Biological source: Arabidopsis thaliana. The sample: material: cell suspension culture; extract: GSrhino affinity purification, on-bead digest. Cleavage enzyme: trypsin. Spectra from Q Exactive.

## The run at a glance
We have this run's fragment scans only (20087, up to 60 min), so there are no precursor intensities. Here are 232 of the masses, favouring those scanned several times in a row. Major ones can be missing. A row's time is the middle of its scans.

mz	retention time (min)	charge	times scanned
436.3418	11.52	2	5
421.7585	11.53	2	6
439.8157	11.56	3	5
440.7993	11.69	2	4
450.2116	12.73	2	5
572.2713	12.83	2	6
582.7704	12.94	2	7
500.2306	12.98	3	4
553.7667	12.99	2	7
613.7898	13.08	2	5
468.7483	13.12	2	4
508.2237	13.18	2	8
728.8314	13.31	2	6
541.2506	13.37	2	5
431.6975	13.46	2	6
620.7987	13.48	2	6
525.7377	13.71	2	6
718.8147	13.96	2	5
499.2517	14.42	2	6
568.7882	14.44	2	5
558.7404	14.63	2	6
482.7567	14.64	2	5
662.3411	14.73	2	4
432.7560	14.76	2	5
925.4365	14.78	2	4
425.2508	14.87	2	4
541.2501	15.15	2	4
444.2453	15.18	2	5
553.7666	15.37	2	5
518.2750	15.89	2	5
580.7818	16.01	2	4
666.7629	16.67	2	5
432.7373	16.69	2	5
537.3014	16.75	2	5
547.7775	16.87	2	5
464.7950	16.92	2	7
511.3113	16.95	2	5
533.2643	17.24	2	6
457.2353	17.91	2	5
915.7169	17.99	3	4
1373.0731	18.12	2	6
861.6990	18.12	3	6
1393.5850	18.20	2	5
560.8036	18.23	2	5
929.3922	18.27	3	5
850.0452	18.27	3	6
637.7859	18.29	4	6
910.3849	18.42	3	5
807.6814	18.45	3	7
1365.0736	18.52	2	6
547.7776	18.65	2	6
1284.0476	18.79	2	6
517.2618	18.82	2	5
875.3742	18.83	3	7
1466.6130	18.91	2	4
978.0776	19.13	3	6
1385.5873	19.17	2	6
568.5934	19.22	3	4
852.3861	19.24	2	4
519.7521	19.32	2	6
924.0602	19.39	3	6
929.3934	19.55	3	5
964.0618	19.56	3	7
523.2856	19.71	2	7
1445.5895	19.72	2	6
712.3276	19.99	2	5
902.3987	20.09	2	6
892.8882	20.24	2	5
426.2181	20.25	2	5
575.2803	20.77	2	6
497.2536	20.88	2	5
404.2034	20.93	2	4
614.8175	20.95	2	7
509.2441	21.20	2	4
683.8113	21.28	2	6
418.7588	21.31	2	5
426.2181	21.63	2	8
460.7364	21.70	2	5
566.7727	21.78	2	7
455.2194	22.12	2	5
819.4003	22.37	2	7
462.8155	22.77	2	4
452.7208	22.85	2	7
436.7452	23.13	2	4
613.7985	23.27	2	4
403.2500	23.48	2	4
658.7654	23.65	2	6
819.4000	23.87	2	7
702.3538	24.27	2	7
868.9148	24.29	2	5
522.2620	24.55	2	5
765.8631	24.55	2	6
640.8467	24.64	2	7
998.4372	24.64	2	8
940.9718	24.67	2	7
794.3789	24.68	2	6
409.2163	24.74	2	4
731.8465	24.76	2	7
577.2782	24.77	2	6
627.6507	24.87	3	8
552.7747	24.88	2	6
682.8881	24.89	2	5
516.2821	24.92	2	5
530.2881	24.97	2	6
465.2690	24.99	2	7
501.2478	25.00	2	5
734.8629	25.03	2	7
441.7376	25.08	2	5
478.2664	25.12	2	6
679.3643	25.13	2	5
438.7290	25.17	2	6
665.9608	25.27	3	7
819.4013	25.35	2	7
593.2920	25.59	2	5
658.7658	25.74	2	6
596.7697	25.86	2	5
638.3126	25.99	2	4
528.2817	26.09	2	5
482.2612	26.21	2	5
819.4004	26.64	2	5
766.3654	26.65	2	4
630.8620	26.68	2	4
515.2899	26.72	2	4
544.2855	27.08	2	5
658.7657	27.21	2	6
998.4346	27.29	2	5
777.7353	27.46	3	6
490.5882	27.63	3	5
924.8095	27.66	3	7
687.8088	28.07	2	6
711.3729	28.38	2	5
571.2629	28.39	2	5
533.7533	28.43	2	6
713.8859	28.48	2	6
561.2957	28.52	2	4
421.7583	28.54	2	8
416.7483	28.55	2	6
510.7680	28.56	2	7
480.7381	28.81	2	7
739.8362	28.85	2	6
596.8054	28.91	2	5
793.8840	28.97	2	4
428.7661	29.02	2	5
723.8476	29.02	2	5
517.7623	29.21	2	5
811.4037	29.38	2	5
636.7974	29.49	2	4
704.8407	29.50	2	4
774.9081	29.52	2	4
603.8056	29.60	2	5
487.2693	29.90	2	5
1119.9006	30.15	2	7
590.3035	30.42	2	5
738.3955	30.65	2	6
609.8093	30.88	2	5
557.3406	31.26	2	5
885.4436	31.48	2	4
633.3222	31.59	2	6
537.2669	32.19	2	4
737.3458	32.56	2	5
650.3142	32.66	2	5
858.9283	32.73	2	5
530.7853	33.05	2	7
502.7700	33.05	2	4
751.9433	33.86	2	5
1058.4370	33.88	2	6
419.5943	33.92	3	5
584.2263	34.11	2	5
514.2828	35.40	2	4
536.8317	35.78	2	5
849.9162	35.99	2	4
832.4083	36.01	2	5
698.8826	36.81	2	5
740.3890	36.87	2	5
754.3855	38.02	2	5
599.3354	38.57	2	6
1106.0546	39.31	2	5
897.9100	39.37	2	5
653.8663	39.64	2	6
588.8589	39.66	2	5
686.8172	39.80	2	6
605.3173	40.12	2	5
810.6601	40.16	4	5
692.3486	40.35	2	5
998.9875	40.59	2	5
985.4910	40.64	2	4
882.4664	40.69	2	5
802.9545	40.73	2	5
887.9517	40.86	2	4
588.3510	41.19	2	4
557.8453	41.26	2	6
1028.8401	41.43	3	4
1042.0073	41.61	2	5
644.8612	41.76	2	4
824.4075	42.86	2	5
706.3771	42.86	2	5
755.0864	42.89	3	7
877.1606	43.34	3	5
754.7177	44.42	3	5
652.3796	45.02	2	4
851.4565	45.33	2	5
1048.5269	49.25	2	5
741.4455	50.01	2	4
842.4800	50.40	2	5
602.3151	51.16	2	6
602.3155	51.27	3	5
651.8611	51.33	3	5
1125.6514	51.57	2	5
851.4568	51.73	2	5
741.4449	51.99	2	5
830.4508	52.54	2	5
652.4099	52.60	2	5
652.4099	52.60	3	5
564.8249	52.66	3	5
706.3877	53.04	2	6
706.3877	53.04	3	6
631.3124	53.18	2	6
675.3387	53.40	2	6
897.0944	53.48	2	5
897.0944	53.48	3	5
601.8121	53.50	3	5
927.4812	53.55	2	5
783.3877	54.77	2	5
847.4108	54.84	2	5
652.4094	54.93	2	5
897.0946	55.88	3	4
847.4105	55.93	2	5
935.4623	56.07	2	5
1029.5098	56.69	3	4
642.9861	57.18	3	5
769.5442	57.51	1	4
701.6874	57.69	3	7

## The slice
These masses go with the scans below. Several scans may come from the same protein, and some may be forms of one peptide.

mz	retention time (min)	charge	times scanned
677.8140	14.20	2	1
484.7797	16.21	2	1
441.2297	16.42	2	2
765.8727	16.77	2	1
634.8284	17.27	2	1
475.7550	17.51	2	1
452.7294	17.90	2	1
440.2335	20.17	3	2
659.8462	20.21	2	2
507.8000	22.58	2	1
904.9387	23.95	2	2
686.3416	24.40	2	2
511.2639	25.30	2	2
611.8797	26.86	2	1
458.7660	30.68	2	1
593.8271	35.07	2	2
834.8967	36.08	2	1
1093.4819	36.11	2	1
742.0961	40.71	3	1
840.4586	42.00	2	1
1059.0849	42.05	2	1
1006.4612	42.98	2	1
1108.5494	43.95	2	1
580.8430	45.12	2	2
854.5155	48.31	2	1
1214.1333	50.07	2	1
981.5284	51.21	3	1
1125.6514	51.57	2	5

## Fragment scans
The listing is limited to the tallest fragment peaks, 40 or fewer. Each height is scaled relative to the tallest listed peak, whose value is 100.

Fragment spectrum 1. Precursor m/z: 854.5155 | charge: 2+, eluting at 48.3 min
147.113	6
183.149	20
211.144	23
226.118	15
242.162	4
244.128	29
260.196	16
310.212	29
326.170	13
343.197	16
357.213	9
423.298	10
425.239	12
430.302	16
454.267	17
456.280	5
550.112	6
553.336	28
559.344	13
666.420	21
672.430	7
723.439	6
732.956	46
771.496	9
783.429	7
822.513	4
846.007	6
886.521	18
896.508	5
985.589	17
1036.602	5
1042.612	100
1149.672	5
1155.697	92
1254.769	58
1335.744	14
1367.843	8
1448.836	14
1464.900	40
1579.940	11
Peak annotations:
147.113  y1
260.196  y2
430.302  y4
559.344  y5
672.430  y6
771.496  y7
886.521  y8
985.589  y9
1042.612  y10
1155.697  y11
1254.769  y12
1367.843  y13
1464.900  y14
732.956  y14^2+
1579.940  y15
244.128  b2
454.267  b4
553.336  b5
666.420  b6
723.439  b7
822.513  b8
1036.602  b10
1149.672  b11
1335.744  b13
1448.836  b14
226.118  b2-H2O
846.007  prec-NH3^2+
183.149  internal-PI-CO
211.144  internal-PI
310.212  internal-PIV
326.170  internal-DPI
423.298  internal-PIVL
425.239  internal-DPIV
Proposed peptide: KDPIVLGVDVIEGILK, secure, 99%
Source protein: Eukaryotic translation initiation factor 5B (EIF5B1, F4I420)

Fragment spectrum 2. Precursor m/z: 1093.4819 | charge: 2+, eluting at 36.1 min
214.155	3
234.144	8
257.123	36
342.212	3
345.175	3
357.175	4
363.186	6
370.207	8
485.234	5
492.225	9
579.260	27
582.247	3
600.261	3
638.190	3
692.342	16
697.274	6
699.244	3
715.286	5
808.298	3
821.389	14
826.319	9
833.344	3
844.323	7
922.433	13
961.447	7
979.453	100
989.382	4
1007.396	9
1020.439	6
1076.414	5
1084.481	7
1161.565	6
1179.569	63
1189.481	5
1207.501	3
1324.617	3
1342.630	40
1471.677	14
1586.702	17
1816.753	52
Peak annotations:
234.144  y2
363.186  y3
492.225  y4
579.260  y5
692.342  y6
821.389  y7
922.433  y8
979.453  y9
1179.569  y11
1342.630  y12
1471.677  y13
1586.702  y14
1816.753  y16
257.123  b3
370.207  b4
485.234  b5
600.261  b6
715.286  b7
844.323  b8
1007.396  b9
1207.501  b11
345.175  y3-H2O
961.447  y9-H2O
1161.565  y11-H2O
1324.617  y12-H2O
1020.439  y18-H2O^2+
582.247  b6-H2O
697.274  b7-H2O
826.319  b8-H2O
989.382  b9-H2O
1076.414  b10-H2O
342.212  a4
1084.481  prec-H2O^2+
357.175  internal-QID
Proposed peptide: GAQIDDDEYSIGTELSEESK, secure, 99%
Source protein: Eukaryotic translation initiation factor 5B (EIF5B1, F4I420)

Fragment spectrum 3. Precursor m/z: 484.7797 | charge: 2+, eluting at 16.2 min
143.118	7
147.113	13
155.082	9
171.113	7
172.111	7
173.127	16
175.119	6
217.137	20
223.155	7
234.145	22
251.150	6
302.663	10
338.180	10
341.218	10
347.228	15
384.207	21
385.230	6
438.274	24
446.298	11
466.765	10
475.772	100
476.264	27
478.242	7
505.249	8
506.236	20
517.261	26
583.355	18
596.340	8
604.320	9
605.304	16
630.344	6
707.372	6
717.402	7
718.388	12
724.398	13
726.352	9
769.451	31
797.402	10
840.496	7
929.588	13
Peak annotations:
147.113  y1
234.145  y2
347.228  y3
446.298  y4
583.355  y5
769.451  y7
385.230  y7^2+
840.496  y8
505.249  b5-H2O
506.236  b5-NH3
604.320  b6-H2O
605.304  b6-NH3
302.663  b6-H2O^2+
717.402  b7-H2O
718.388  b7-NH3
172.111  a2
475.772  prec-H2O^2+
476.264  prec-NH3^2+
Proposed peptide: QASVHVLSK, secure, 99%
Source protein: Kinesin-like protein KIN-14A (KIN14A, Q9LX99) (or a close relative)

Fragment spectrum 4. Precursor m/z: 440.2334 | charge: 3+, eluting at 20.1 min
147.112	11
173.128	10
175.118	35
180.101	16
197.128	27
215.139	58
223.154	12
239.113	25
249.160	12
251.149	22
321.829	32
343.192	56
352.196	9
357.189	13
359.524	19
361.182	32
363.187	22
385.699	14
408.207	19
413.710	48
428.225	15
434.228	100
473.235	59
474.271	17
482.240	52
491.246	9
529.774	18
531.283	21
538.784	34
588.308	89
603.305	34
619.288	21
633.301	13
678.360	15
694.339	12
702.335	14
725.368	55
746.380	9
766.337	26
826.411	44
Peak annotations:
175.118  y1
361.182  y3
474.271  y4
531.283  y5
588.308  y6
725.368  y7
363.187  y7^2+
826.411  y8
413.710  y8^2+
482.240  y9^2+
321.829  y9^3+
538.784  y10^2+
359.524  y10^3+
473.235  y9-H2O^2+
529.774  y10-H2O^2+
357.189  b6-H2O^2+
385.699  b7-H2O^2+
215.139  a2
434.228  prec-H2O^3+
223.154  internal-LH-CO
239.113  internal-HT
251.149  internal-LH
352.196  internal-LHT
Proposed peptide: ELLHTHGGLGER, secure, 99%
Source protein: a variant or close relative of Methylthioribose-1-phosphate isomerase (At2g05830, Q9ZUG4)

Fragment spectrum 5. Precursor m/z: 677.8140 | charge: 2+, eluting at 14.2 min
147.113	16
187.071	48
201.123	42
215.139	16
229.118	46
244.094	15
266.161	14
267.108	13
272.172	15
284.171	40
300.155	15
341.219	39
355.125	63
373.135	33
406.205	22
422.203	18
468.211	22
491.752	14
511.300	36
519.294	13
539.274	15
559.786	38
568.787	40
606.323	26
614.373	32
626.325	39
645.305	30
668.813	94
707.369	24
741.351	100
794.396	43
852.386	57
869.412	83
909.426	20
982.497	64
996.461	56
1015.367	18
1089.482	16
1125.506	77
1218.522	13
Peak annotations:
147.113  y1
284.171  y2
511.300  y5
626.325  y6
741.351  y7
869.412  y8
982.497  y9
491.752  y9^2+
187.071  b2
244.094  b3
373.135  b4
266.161  y2-H2O
852.386  y8-NH3
355.125  b4-H2O
468.211  b5-H2O
668.813  prec-H2O^2+
300.155  internal-GEL
Proposed peptide: EGGELQDDGAVHK, secure, 99%
Source protein: Cyclin-T1-5 (CYCT1-5, Q9FKE6)

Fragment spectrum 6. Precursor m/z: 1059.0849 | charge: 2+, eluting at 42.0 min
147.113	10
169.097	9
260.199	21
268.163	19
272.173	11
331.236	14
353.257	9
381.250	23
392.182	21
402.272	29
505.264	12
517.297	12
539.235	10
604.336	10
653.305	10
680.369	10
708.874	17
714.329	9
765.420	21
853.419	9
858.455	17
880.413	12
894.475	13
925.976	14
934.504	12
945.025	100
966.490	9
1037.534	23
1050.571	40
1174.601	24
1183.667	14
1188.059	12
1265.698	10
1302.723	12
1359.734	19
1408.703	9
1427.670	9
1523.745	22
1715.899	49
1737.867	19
Peak annotations:
147.113  y1
260.199  y2
331.236  y3
402.272  y4
517.297  y5
1183.667  y12
945.025  y18^2+
392.182  b3
505.264  b4
604.336  b5
934.504  b8
1302.723  b12
708.874  b13^2+
765.420  b14^2+
1715.899  b16
858.455  b16^2+
1050.571  prec-NH3^2+
Proposed peptide: LDYLVSSRPTAVNLADAALK, secure, 99%
Source protein: Methylthioribose-1-phosphate isomerase (At2g05830, Q9ZUG4)

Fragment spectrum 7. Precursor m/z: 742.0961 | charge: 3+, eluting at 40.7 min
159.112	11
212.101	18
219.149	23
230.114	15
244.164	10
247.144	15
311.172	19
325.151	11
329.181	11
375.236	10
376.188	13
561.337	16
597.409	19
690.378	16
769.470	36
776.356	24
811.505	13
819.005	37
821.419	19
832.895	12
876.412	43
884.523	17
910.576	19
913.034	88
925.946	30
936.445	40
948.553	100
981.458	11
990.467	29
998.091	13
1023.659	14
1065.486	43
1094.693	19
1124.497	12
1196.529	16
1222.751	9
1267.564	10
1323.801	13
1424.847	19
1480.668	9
Peak annotations:
244.164  y2
597.409  y5
811.505  y7
910.576  y8
1023.659  y9
1094.693  y10
1222.751  y11
1323.801  y12
1424.847  y13
769.470  y14^2+
819.005  y15^2+
884.523  y16^2+
913.034  y17^2+
948.553  y18^2+
998.091  y19^2+
230.114  b3
329.181  b4
212.101  b3-H2O
311.172  b4-H2O
Proposed peptide: AASVAGMVLTTQAIVVDKPKPK, secure, 99%
Source protein: Chaperonin 60 subunit alpha 1, chloroplastic (CPN60A1, P21238)

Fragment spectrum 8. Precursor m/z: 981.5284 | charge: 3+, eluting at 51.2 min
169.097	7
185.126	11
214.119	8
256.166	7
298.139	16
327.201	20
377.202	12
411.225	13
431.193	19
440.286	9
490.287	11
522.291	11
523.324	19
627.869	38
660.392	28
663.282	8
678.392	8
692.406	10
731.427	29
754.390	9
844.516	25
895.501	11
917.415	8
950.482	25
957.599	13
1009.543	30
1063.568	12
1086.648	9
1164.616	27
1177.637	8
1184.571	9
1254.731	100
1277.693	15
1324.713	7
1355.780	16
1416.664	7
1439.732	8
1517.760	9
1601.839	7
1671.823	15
Peak annotations:
377.202  y3
490.287  y4
660.392  y6
731.427  y7
844.516  y8
957.599  y9
1086.648  y10
1254.731  y12
627.869  y12^2+
1355.780  y13
678.392  y13^2+
185.126  b2
256.166  b3
523.324  b6
895.501  b9
1009.543  b10
1177.637  b12
1324.713  b13
1439.732  b14
169.097  internal-AP
298.139  internal-PAE
411.225  internal-PAEL
431.193  internal-PAFD
Proposed peptide: IAAPGISVWNPAFDM(ox)TPAELIAGIITEK at M+1, probable, 90%
Source protein: Methylthioribose-1-phosphate isomerase (At2g05830, Q9ZUG4)

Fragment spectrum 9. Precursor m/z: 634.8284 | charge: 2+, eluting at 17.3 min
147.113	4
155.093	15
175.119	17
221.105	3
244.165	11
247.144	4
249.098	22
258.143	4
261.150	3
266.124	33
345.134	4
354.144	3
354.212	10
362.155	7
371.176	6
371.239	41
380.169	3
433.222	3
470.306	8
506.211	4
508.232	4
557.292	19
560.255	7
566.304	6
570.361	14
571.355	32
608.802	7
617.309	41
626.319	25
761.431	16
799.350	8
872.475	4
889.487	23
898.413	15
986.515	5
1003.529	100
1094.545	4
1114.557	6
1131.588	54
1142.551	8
Peak annotations:
175.119  y1
371.239  y3
470.306  y4
761.431  y6
889.487  y7
1003.529  y8
1131.588  y9
566.304  y9^2+
266.124  b2
380.169  b3
508.232  b4
799.350  b6
898.413  b7
1094.545  b9
354.212  y3-NH3
872.475  y7-NH3
986.515  y8-NH3
1114.557  y9-NH3
249.098  b2-NH3
362.155  b3-H2O
626.319  prec-NH3^2+
Proposed peptide: HQNQQYVPVR, secure, 99%
Source protein: La-related protein 6B (LARP6B, O80567)

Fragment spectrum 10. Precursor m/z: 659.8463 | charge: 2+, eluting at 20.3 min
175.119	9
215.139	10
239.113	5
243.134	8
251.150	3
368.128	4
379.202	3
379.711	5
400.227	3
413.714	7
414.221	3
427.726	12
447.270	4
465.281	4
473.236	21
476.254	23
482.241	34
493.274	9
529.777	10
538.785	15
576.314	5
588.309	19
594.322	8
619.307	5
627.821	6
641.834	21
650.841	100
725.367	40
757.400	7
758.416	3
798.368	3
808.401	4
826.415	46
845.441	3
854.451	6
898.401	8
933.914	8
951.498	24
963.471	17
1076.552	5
Same neutral mass as scan 4, at another charge and at about the same time. Shared peaks include that scan's y1, y6, y7, y8, y8^2+, y9^2+ and y10^2+.
Peak annotations:
175.119  y1
588.309  y6
725.367  y7
826.415  y8
413.714  y8^2+
963.471  y9
482.241  y9^2+
1076.552  y10
538.785  y10^2+
243.134  b2
493.274  b4
594.322  b5
808.401  y8-H2O
473.236  y9-H2O^2+
529.777  y10-H2O^2+
576.314  b5-H2O
215.139  a2
465.281  a4
650.841  prec-H2O^2+
239.113  internal-HT
251.150  internal-LH
Proposed peptide: ELLHTHGGLGER, secure, 99%
Source protein: a variant or close relative of Methylthioribose-1-phosphate isomerase (At2g05830, Q9ZUG4)

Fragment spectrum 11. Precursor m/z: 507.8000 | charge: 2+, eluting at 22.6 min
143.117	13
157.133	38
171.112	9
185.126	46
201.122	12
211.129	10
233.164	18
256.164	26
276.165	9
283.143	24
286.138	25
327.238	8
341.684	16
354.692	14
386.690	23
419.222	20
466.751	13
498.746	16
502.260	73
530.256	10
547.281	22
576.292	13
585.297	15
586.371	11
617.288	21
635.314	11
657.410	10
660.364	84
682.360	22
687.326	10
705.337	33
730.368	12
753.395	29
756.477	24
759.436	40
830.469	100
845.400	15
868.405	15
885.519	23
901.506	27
Peak annotations:
419.222  y4
547.281  y5
660.364  y6
759.436  y7
830.469  y8
901.506  y9
185.126  b2
256.164  b3
201.122  y2-NH3
530.256  y5-NH3
157.133  a2
143.117  internal-AV-CO
171.112  internal-AV
Proposed peptide: LAAVLQNSAK, secure, 99%
Source protein: La-related protein 6B (LARP6B, O80567)

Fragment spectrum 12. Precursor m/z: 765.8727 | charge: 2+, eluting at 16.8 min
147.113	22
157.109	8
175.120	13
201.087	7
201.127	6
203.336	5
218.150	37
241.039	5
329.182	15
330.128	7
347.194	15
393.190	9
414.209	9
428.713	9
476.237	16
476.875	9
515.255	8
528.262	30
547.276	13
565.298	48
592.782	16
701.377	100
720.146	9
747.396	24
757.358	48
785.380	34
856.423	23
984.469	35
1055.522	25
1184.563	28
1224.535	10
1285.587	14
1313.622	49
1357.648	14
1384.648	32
Peak annotations:
147.113  y1
218.150  y2
347.194  y3
476.237  y4
547.276  y5
414.209  b3
785.380  b6
393.190  b6^2+
856.423  b7
428.713  b7^2+
984.469  b8
1055.522  b9
528.262  b9^2+
1184.563  b10
592.782  b10^2+
1313.622  b11
1384.648  b12
201.127  y2-NH3
329.182  y3-H2O
757.358  prec-NH3^2+
201.087  internal-EA
Proposed peptide: RQEELEAQAEEAK, secure, 99%
Source protein: Eukaryotic translation initiation factor 5B (EIF5B1, F4I420)

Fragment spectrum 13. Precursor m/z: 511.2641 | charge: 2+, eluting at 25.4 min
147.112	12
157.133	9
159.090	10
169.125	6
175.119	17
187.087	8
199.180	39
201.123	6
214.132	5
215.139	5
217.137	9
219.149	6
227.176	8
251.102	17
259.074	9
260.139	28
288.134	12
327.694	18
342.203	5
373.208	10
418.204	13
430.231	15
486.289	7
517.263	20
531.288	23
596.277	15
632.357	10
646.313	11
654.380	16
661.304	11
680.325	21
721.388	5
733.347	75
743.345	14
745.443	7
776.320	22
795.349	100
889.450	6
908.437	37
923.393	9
Peak annotations:
147.112  y1
373.208  y3
430.231  y4
517.263  y5
680.325  y6
795.349  y7
908.437  y8
227.176  b2
342.203  b3
199.180  a2
Proposed peptide: LLDYSGPEK, secure, 99%
Source protein: Anaphase-promoting complex subunit 8 (APC8, Q9STS3)

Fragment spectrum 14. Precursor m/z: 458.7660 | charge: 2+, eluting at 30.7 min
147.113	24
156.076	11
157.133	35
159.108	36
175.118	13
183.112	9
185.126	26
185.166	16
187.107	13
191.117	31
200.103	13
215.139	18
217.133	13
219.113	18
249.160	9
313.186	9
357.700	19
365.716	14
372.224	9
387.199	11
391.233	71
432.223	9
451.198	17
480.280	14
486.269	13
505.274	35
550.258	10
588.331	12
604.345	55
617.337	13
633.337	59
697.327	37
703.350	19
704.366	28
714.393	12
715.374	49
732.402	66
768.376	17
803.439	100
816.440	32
Peak annotations:
147.113  y1
391.233  y3
505.274  y4
604.345  y5
732.402  y6
803.439  y7
185.126  b2
313.186  b3
715.374  y6-NH3
157.133  a2
200.103  internal-AQ
Proposed peptide: LAQVNPFK, secure, 99%
Source protein: Pentatricopeptide repeat-containing protein At3g15590, mitochondrial (At3g15590, Q9LRP6)

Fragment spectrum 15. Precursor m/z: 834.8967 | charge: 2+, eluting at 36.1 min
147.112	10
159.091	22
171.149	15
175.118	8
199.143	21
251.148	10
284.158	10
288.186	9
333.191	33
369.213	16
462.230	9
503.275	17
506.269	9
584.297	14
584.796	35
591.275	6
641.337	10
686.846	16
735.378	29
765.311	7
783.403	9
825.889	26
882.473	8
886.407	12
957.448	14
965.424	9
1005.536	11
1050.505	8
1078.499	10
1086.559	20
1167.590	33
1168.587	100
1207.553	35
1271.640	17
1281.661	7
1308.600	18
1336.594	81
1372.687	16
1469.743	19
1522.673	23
Peak annotations:
147.112  y1
333.191  y2
462.230  y3
591.275  y4
765.311  b6
965.424  b8
1078.499  b9
1207.553  b10
1336.594  b11
1522.673  b12
1308.600  a11
825.889  prec-H2O^2+
159.091  imm W
Proposed peptide: SNYRDELSLEEWK, secure, 99%
Source protein: Eukaryotic translation initiation factor 5B (EIF5B1, F4I420)

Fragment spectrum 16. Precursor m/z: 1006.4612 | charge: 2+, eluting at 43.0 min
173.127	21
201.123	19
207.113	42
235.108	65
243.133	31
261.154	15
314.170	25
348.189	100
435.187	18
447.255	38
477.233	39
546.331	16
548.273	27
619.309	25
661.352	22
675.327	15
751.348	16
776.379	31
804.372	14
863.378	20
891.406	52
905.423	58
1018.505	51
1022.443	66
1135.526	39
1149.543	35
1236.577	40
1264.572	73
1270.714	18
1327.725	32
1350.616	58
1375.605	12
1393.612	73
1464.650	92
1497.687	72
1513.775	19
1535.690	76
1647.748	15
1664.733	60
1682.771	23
Peak annotations:
261.154  y2
447.255  y4
661.352  y6
776.379  y7
905.423  y8
1018.505  y9
1149.543  y10
1264.572  y11
1393.612  y12
1464.650  y13
1535.690  y14
235.108  b2
348.189  b3
477.233  b4
548.273  b5
619.309  b6
863.378  b8
1664.733  b15
1375.605  y12-H2O
207.113  a2
243.133  internal-IE
314.170  internal-IEA
Proposed peptide: AYIEAAEDMLEDDVVSNK, secure, 99%
Source protein: a variant or close relative of Methylthioribose-1-phosphate isomerase (At2g05830, Q9ZUG4)

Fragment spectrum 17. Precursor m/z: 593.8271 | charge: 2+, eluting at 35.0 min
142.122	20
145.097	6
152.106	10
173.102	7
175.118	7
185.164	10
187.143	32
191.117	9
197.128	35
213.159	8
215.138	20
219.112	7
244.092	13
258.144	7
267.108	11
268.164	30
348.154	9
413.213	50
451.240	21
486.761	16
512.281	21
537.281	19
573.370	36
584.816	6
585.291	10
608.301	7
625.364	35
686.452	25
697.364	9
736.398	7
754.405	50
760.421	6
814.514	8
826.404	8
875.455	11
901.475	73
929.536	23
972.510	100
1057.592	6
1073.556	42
Peak annotations:
413.213  y3
512.281  y4
625.364  y5
754.405  y6
901.475  y7
451.240  y7^2+
972.510  y8
486.761  y8^2+
1073.556  y9
537.281  y9^2+
215.138  b2
258.144  y2-H2O
736.398  y6-H2O
197.128  b2-H2O
268.164  b3-H2O
187.143  a2
584.816  prec-H2O^2+
185.164  internal-LV-CO
191.117  internal-AF-CO
213.159  internal-LV
219.112  internal-AF
267.108  internal-HE
348.154  internal-AFE
Proposed peptide: LTAFELVHEK, secure, 99%
Source protein: Methylthioribose-1-phosphate isomerase (At2g05830, Q9ZUG4)

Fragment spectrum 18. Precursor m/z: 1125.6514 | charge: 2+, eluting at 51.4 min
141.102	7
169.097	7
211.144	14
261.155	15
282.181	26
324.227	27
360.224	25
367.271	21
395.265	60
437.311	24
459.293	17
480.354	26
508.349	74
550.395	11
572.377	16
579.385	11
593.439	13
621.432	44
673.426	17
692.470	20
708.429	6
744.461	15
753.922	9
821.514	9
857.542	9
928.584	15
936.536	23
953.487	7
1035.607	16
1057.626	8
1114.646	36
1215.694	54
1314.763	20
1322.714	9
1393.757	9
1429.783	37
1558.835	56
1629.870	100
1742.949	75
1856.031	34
Peak annotations:
261.155  y2
360.224  y3
459.293  y4
572.377  y5
673.426  y6
744.461  y7
857.542  y8
928.584  y9
1057.626  y10
1114.646  y11
1215.694  y12
1314.763  y13
1429.783  y14
1558.835  y15
1629.870  y16
1742.949  y17
1856.031  y18
169.097  b2
282.181  b3
395.265  b4
508.349  b5
621.432  b6
692.470  b7
821.514  b8
936.536  b9
1035.607  b10
1322.714  b13
1393.757  b14
141.102  a2
367.271  a4
480.354  a5
593.439  a6
211.144  internal-PL
324.227  internal-PLL
437.311  internal-PLLI
550.395  internal-PLLII
Proposed peptide: APLLIIAEDVTGEALATLVVNK, secure, 99%
Source protein: Chaperonin 60 subunit alpha 1, chloroplastic (CPN60A1, P21238)

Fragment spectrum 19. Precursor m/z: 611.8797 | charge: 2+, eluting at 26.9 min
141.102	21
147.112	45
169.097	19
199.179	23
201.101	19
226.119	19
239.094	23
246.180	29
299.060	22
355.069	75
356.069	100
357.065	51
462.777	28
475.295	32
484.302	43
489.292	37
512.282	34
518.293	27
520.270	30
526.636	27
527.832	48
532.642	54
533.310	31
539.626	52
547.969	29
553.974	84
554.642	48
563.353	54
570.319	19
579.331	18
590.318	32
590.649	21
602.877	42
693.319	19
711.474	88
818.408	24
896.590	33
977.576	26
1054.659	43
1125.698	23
Peak annotations:
147.112  y1
246.180  y2
711.474  y7
896.590  y9
1054.659  y11
527.832  y11^2+
1125.698  y12
563.353  y12^2+
169.097  b2
226.119  b3
512.282  b6
977.576  b11
489.292  b11^2+
141.102  a2
602.877  prec-H2O^2+
Proposed peptide: PAGTGKPLIAAVK, secure, 99%
Source protein: Eukaryotic translation initiation factor 5B (EIF5B1, F4I420)

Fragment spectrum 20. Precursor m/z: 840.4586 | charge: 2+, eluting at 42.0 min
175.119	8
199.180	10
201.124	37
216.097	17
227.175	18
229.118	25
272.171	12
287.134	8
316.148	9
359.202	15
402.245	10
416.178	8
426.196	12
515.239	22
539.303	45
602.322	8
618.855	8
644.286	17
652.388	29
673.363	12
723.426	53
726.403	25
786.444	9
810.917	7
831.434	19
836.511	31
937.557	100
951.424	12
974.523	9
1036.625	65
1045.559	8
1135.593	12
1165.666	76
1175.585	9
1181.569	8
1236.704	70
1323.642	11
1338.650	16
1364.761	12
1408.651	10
Peak annotations:
175.119  y1
402.245  y3
539.303  y4
652.388  y5
723.426  y6
836.511  y7
937.557  y8
1036.625  y9
1165.666  y10
1236.704  y11
618.855  y11^2+
1364.761  y12
726.403  y13^2+
229.118  b2
316.148  b3
644.286  b6
426.196  b4-H2O
201.124  a2
216.097  internal-SQ
287.134  internal-SQA
416.178  internal-SQAE
Proposed peptide: DLSQAEVTLAIHNLR, secure, 99%
Source protein: Pentatricopeptide repeat-containing protein At3g15590, mitochondrial (At3g15590, Q9LRP6)

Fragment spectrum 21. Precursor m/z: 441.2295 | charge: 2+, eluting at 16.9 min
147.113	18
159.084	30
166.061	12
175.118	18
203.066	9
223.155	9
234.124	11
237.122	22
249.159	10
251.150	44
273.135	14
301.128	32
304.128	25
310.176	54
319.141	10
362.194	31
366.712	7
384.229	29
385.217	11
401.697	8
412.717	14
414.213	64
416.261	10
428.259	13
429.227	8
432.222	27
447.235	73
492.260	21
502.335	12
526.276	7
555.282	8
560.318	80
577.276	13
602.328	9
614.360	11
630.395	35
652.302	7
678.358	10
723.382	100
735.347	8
Peak annotations:
147.113  y1
310.176  y2
447.235  y3
560.318  y4
723.382  y5
362.194  y5^2+
412.717  y6^2+
735.347  b6
429.227  y3-H2O
304.128  b3-H2O
432.222  prec-H2O^2+
223.155  internal-LH-CO
251.150  internal-LH
273.135  internal-HY-CO
301.128  internal-HY
414.213  internal-YLH
577.276  internal-YLHY
Proposed peptide: GTYLHYK, secure, 98%
Source protein: Eukaryotic translation initiation factor 5B (EIF5B1, F4I420)

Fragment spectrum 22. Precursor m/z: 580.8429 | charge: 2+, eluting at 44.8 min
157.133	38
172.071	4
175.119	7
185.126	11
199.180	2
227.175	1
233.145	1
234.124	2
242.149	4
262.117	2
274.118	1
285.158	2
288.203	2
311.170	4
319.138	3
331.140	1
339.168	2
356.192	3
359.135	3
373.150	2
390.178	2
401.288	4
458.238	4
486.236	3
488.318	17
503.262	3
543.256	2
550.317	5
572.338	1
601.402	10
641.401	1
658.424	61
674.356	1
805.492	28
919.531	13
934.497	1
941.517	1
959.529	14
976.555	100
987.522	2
Peak annotations:
175.119  y1
288.203  y2
401.288  y3
488.318  y4
601.402  y5
658.424  y6
805.492  y7
919.531  y8
976.555  y9
185.126  b2
242.149  b3
356.192  b4
503.262  b5
641.401  y6-NH3
959.529  y9-NH3
339.168  b4-NH3
486.236  b5-NH3
543.256  b6-NH3
157.133  a2
172.071  internal-GN
199.180  internal-LL-CO
227.175  internal-LL
234.124  internal-NF-CO
262.117  internal-NF
285.158  internal-IGN
319.138  internal-GNF
Proposed peptide: AIGNFGLSLLR, secure, 99%
Source protein: Methylthioribose-1-phosphate isomerase (At2g05830, Q9ZUG4)

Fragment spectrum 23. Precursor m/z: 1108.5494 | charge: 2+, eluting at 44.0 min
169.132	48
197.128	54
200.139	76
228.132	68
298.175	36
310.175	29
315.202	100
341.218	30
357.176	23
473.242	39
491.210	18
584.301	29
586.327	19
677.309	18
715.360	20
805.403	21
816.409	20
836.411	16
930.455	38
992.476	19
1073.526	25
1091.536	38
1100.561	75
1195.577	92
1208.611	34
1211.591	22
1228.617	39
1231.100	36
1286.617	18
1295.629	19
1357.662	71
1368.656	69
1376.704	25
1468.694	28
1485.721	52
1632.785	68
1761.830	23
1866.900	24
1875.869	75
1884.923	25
Peak annotations:
310.175  y2
473.242  y3
586.327  y4
715.360  y5
816.409  y6
930.455  y7
1100.561  y9
1228.617  y10
1357.662  y11
1485.721  y12
1632.785  y13
1761.830  y14
1875.869  y15
228.132  b2
341.218  b3
584.301  b5
1211.591  y10-NH3
1468.694  y12-NH3
200.139  a2
357.176  internal-INE
Proposed peptide: NIINEFQEQGLNTELYYK, secure, 99%
Source protein: Eukaryotic translation initiation factor 5B (EIF5B1, F4I420)

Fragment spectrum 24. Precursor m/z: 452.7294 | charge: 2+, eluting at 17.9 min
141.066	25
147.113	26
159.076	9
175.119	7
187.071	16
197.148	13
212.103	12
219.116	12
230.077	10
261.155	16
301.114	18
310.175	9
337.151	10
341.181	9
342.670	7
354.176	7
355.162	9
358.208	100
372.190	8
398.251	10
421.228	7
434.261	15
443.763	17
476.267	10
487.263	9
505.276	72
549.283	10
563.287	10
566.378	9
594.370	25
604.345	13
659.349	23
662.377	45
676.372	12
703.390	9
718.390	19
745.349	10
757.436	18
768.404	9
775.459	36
Peak annotations:
147.113  y1
261.155  y2
358.208  y3
505.276  y4
604.345  y5
718.390  y6
187.071  b2
301.114  b3
341.181  y3-NH3
487.263  y4-H2O
159.076  a2
212.103  internal-PN
230.077  internal-DN
Proposed peptide: ADNVFPNK, secure, 99%
Source protein: Pentatricopeptide repeat-containing protein At3g15590, mitochondrial (At3g15590, Q9LRP6)

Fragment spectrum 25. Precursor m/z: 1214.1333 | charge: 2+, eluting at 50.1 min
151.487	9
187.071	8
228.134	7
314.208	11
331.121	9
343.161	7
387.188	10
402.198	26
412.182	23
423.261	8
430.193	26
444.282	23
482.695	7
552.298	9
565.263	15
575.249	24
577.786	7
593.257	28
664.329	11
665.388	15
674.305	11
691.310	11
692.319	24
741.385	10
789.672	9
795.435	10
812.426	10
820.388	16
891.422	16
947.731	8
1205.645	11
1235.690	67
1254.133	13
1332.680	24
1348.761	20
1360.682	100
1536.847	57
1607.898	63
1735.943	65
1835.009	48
Peak annotations:
423.261  y3
552.298  y4
665.388  y5
1235.690  y11
1348.761  y12
1536.847  y14
1607.898  y15
1735.943  y16
1835.009  y17
331.121  b4
430.193  b5
593.257  b6
692.319  b7
820.388  b8
891.422  b9
795.435  y15-H2O^2+
412.182  b5-H2O
575.249  b6-H2O
674.305  b7-H2O
402.198  a5
565.263  a6
664.329  a7
1205.645  prec-NH3^2+
187.071  internal-GE
228.134  internal-VQ
343.161  internal-GEGV
387.188  internal-GSLE
Proposed peptide: SGEGVYVQASTLGSLEALLEYLK, secure, 99%
Source protein: Eukaryotic translation initiation factor 5B (EIF5B1, F4I420)

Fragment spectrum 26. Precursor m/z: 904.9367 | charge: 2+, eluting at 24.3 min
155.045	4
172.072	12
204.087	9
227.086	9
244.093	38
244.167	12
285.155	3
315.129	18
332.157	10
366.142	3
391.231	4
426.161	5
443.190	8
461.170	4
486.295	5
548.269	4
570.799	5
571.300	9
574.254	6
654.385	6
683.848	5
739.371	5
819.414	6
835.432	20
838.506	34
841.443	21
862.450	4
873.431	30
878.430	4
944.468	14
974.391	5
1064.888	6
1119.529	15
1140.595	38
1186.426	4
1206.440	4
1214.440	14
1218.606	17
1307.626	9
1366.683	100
Peak annotations:
548.269  y5
873.431  y8
944.468  y9
1140.595  y11
570.799  y11^2+
1366.683  y13
683.848  y13^2+
244.093  b2
315.129  b3
443.190  b4
739.371  y14-NH3^2+
426.161  b4-NH3
Proposed peptide: DQAQPEPVAPVENTGEK, probable, 90%
Source protein: a variant or close relative of Eukaryotic translation initiation factor 5B (EIF5B1, F4I420)

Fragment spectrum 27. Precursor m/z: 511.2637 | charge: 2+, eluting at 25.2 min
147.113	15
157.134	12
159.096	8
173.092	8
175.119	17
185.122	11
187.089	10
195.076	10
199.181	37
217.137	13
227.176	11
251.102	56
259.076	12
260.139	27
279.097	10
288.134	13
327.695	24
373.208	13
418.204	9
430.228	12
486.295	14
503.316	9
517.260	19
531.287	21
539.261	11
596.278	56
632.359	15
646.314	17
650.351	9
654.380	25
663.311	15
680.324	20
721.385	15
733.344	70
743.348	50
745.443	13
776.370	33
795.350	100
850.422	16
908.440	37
Same precursor as scan 13 and at about the same time. Recurring here: that scan's b2, y1, y3, y4, y5, y6, y7 and y8.
Peak annotations:
147.113  y1
373.208  y3
430.228  y4
517.260  y5
680.324  y6
795.350  y7
908.440  y8
227.176  b2
199.181  a2
Proposed peptide: LLDYSGPEK, secure, 99%
Source protein: Anaphase-promoting complex subunit 8 (APC8, Q9STS3)

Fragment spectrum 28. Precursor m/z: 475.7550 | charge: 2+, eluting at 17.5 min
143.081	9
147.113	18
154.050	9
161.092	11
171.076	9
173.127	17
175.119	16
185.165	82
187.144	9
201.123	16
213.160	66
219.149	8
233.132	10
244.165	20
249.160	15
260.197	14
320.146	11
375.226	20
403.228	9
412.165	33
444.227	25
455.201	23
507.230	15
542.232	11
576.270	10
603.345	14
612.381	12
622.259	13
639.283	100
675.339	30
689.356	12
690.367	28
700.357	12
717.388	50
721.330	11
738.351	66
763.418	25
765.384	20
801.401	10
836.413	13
Peak annotations: none made
Proposed peptide: unknown

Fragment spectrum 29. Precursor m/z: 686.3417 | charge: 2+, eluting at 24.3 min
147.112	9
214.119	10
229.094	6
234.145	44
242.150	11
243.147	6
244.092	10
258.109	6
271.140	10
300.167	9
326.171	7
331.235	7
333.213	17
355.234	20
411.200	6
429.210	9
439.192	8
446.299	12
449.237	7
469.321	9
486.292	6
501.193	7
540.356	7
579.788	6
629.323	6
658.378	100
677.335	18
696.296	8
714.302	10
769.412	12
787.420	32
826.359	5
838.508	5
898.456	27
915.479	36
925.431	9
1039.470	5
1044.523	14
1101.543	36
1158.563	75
Peak annotations:
147.112  y1
234.145  y2
333.213  y3
446.299  y4
658.378  y6
787.420  y7
915.479  y8
1044.523  y9
1101.543  y10
1158.563  y11
579.788  y11^2+
629.323  y12^2+
214.119  b3
271.140  b4
714.302  b8
1039.470  b11
769.412  y7-H2O
898.456  y8-NH3
449.237  y8-H2O^2+
439.192  b6-H2O
696.296  b8-H2O
243.147  a4
677.335  prec-H2O^2+
244.092  internal-GGE
258.109  internal-EQ
326.171  internal-PDL
Proposed peptide: GGVGGEQEPDLVSK, secure, 99%
Source protein: La-related protein 6B (LARP6B, O80567)

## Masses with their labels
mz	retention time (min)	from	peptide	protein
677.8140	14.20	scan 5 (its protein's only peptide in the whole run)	EGGELQDDGAVHK	CYCT1-5 (rests on one peptide)
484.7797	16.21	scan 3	QASVHVLSK	KIN14A (or a close relative)
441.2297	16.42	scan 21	GTYLHYK	EIF5B1
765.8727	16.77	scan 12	RQEELEAQAEEAK	EIF5B1
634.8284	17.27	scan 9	HQNQQYVPVR	LARP6B
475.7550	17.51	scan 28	unknown	-
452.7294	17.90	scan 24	ADNVFPNK	At3g15590
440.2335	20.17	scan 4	ELLHTHGGLGER	a variant or close relative of At2g05830
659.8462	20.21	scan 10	ELLHTHGGLGER	a variant or close relative of At2g05830
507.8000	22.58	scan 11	LAAVLQNSAK	LARP6B
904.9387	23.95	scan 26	DQAQPEPVAPVENTGEK	a variant or close relative of EIF5B1
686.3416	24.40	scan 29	GGVGGEQEPDLVSK	LARP6B
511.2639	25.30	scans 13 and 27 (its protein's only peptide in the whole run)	LLDYSGPEK	APC8 (rests on one peptide)
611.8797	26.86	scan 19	PAGTGKPLIAAVK	EIF5B1
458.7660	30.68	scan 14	LAQVNPFK	At3g15590
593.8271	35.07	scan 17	LTAFELVHEK	At2g05830
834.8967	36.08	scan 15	SNYRDELSLEEWK	EIF5B1
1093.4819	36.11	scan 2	GAQIDDDEYSIGTELSEESK	EIF5B1
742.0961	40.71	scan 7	AASVAGMVLTTQAIVVDKPKPK	CPN60A1
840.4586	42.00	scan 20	DLSQAEVTLAIHNLR	At3g15590
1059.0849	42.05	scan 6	LDYLVSSRPTAVNLADAALK	At2g05830
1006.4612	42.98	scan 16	AYIEAAEDMLEDDVVSNK	a variant or close relative of At2g05830
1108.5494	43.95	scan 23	NIINEFQEQGLNTELYYK	EIF5B1
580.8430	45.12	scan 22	AIGNFGLSLLR	At2g05830
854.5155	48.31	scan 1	KDPIVLGVDVIEGILK	EIF5B1
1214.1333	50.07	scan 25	SGEGVYVQASTLGSLEALLEYLK	EIF5B1
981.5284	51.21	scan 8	IAAPGISVWNPAFDM(ox)TPAELIAGIITEK at M+1	At2g05830
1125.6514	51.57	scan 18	APLLIIAEDVTGEALATLVVNK	CPN60A1

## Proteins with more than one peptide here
- Scans 1, 2, 12, 15, 19, 21, 23, 25 and 26: 9 peptides of Eukaryotic translation initiation factor 5B (EIF5B1, F4I420) or of its close relatives.
- Scans 4, 6, 8, 10, 16, 17 and 22: 6 peptides of Methylthioribose-1-phosphate isomerase (At2g05830, Q9ZUG4) or of its close relatives.
- Scans 7 and 18: 2 peptides of Chaperonin 60 subunit alpha 1, chloroplastic (CPN60A1, P21238). These scans cover residues 289-310 and 553-574 of its 586 residues.
- Scans 9, 11 and 29: 3 peptides of La-related protein 6B (LARP6B, O80567). These scans cover residues 126-135, 144-157 and 249-258 of its 545 residues.
- Scans 14, 20 and 24: 3 peptides of Pentatricopeptide repeat-containing protein At3g15590, mitochondrial (At3g15590, Q9LRP6). These scans cover residues 170-184, 580-587 and 593-600 of its 610 residues.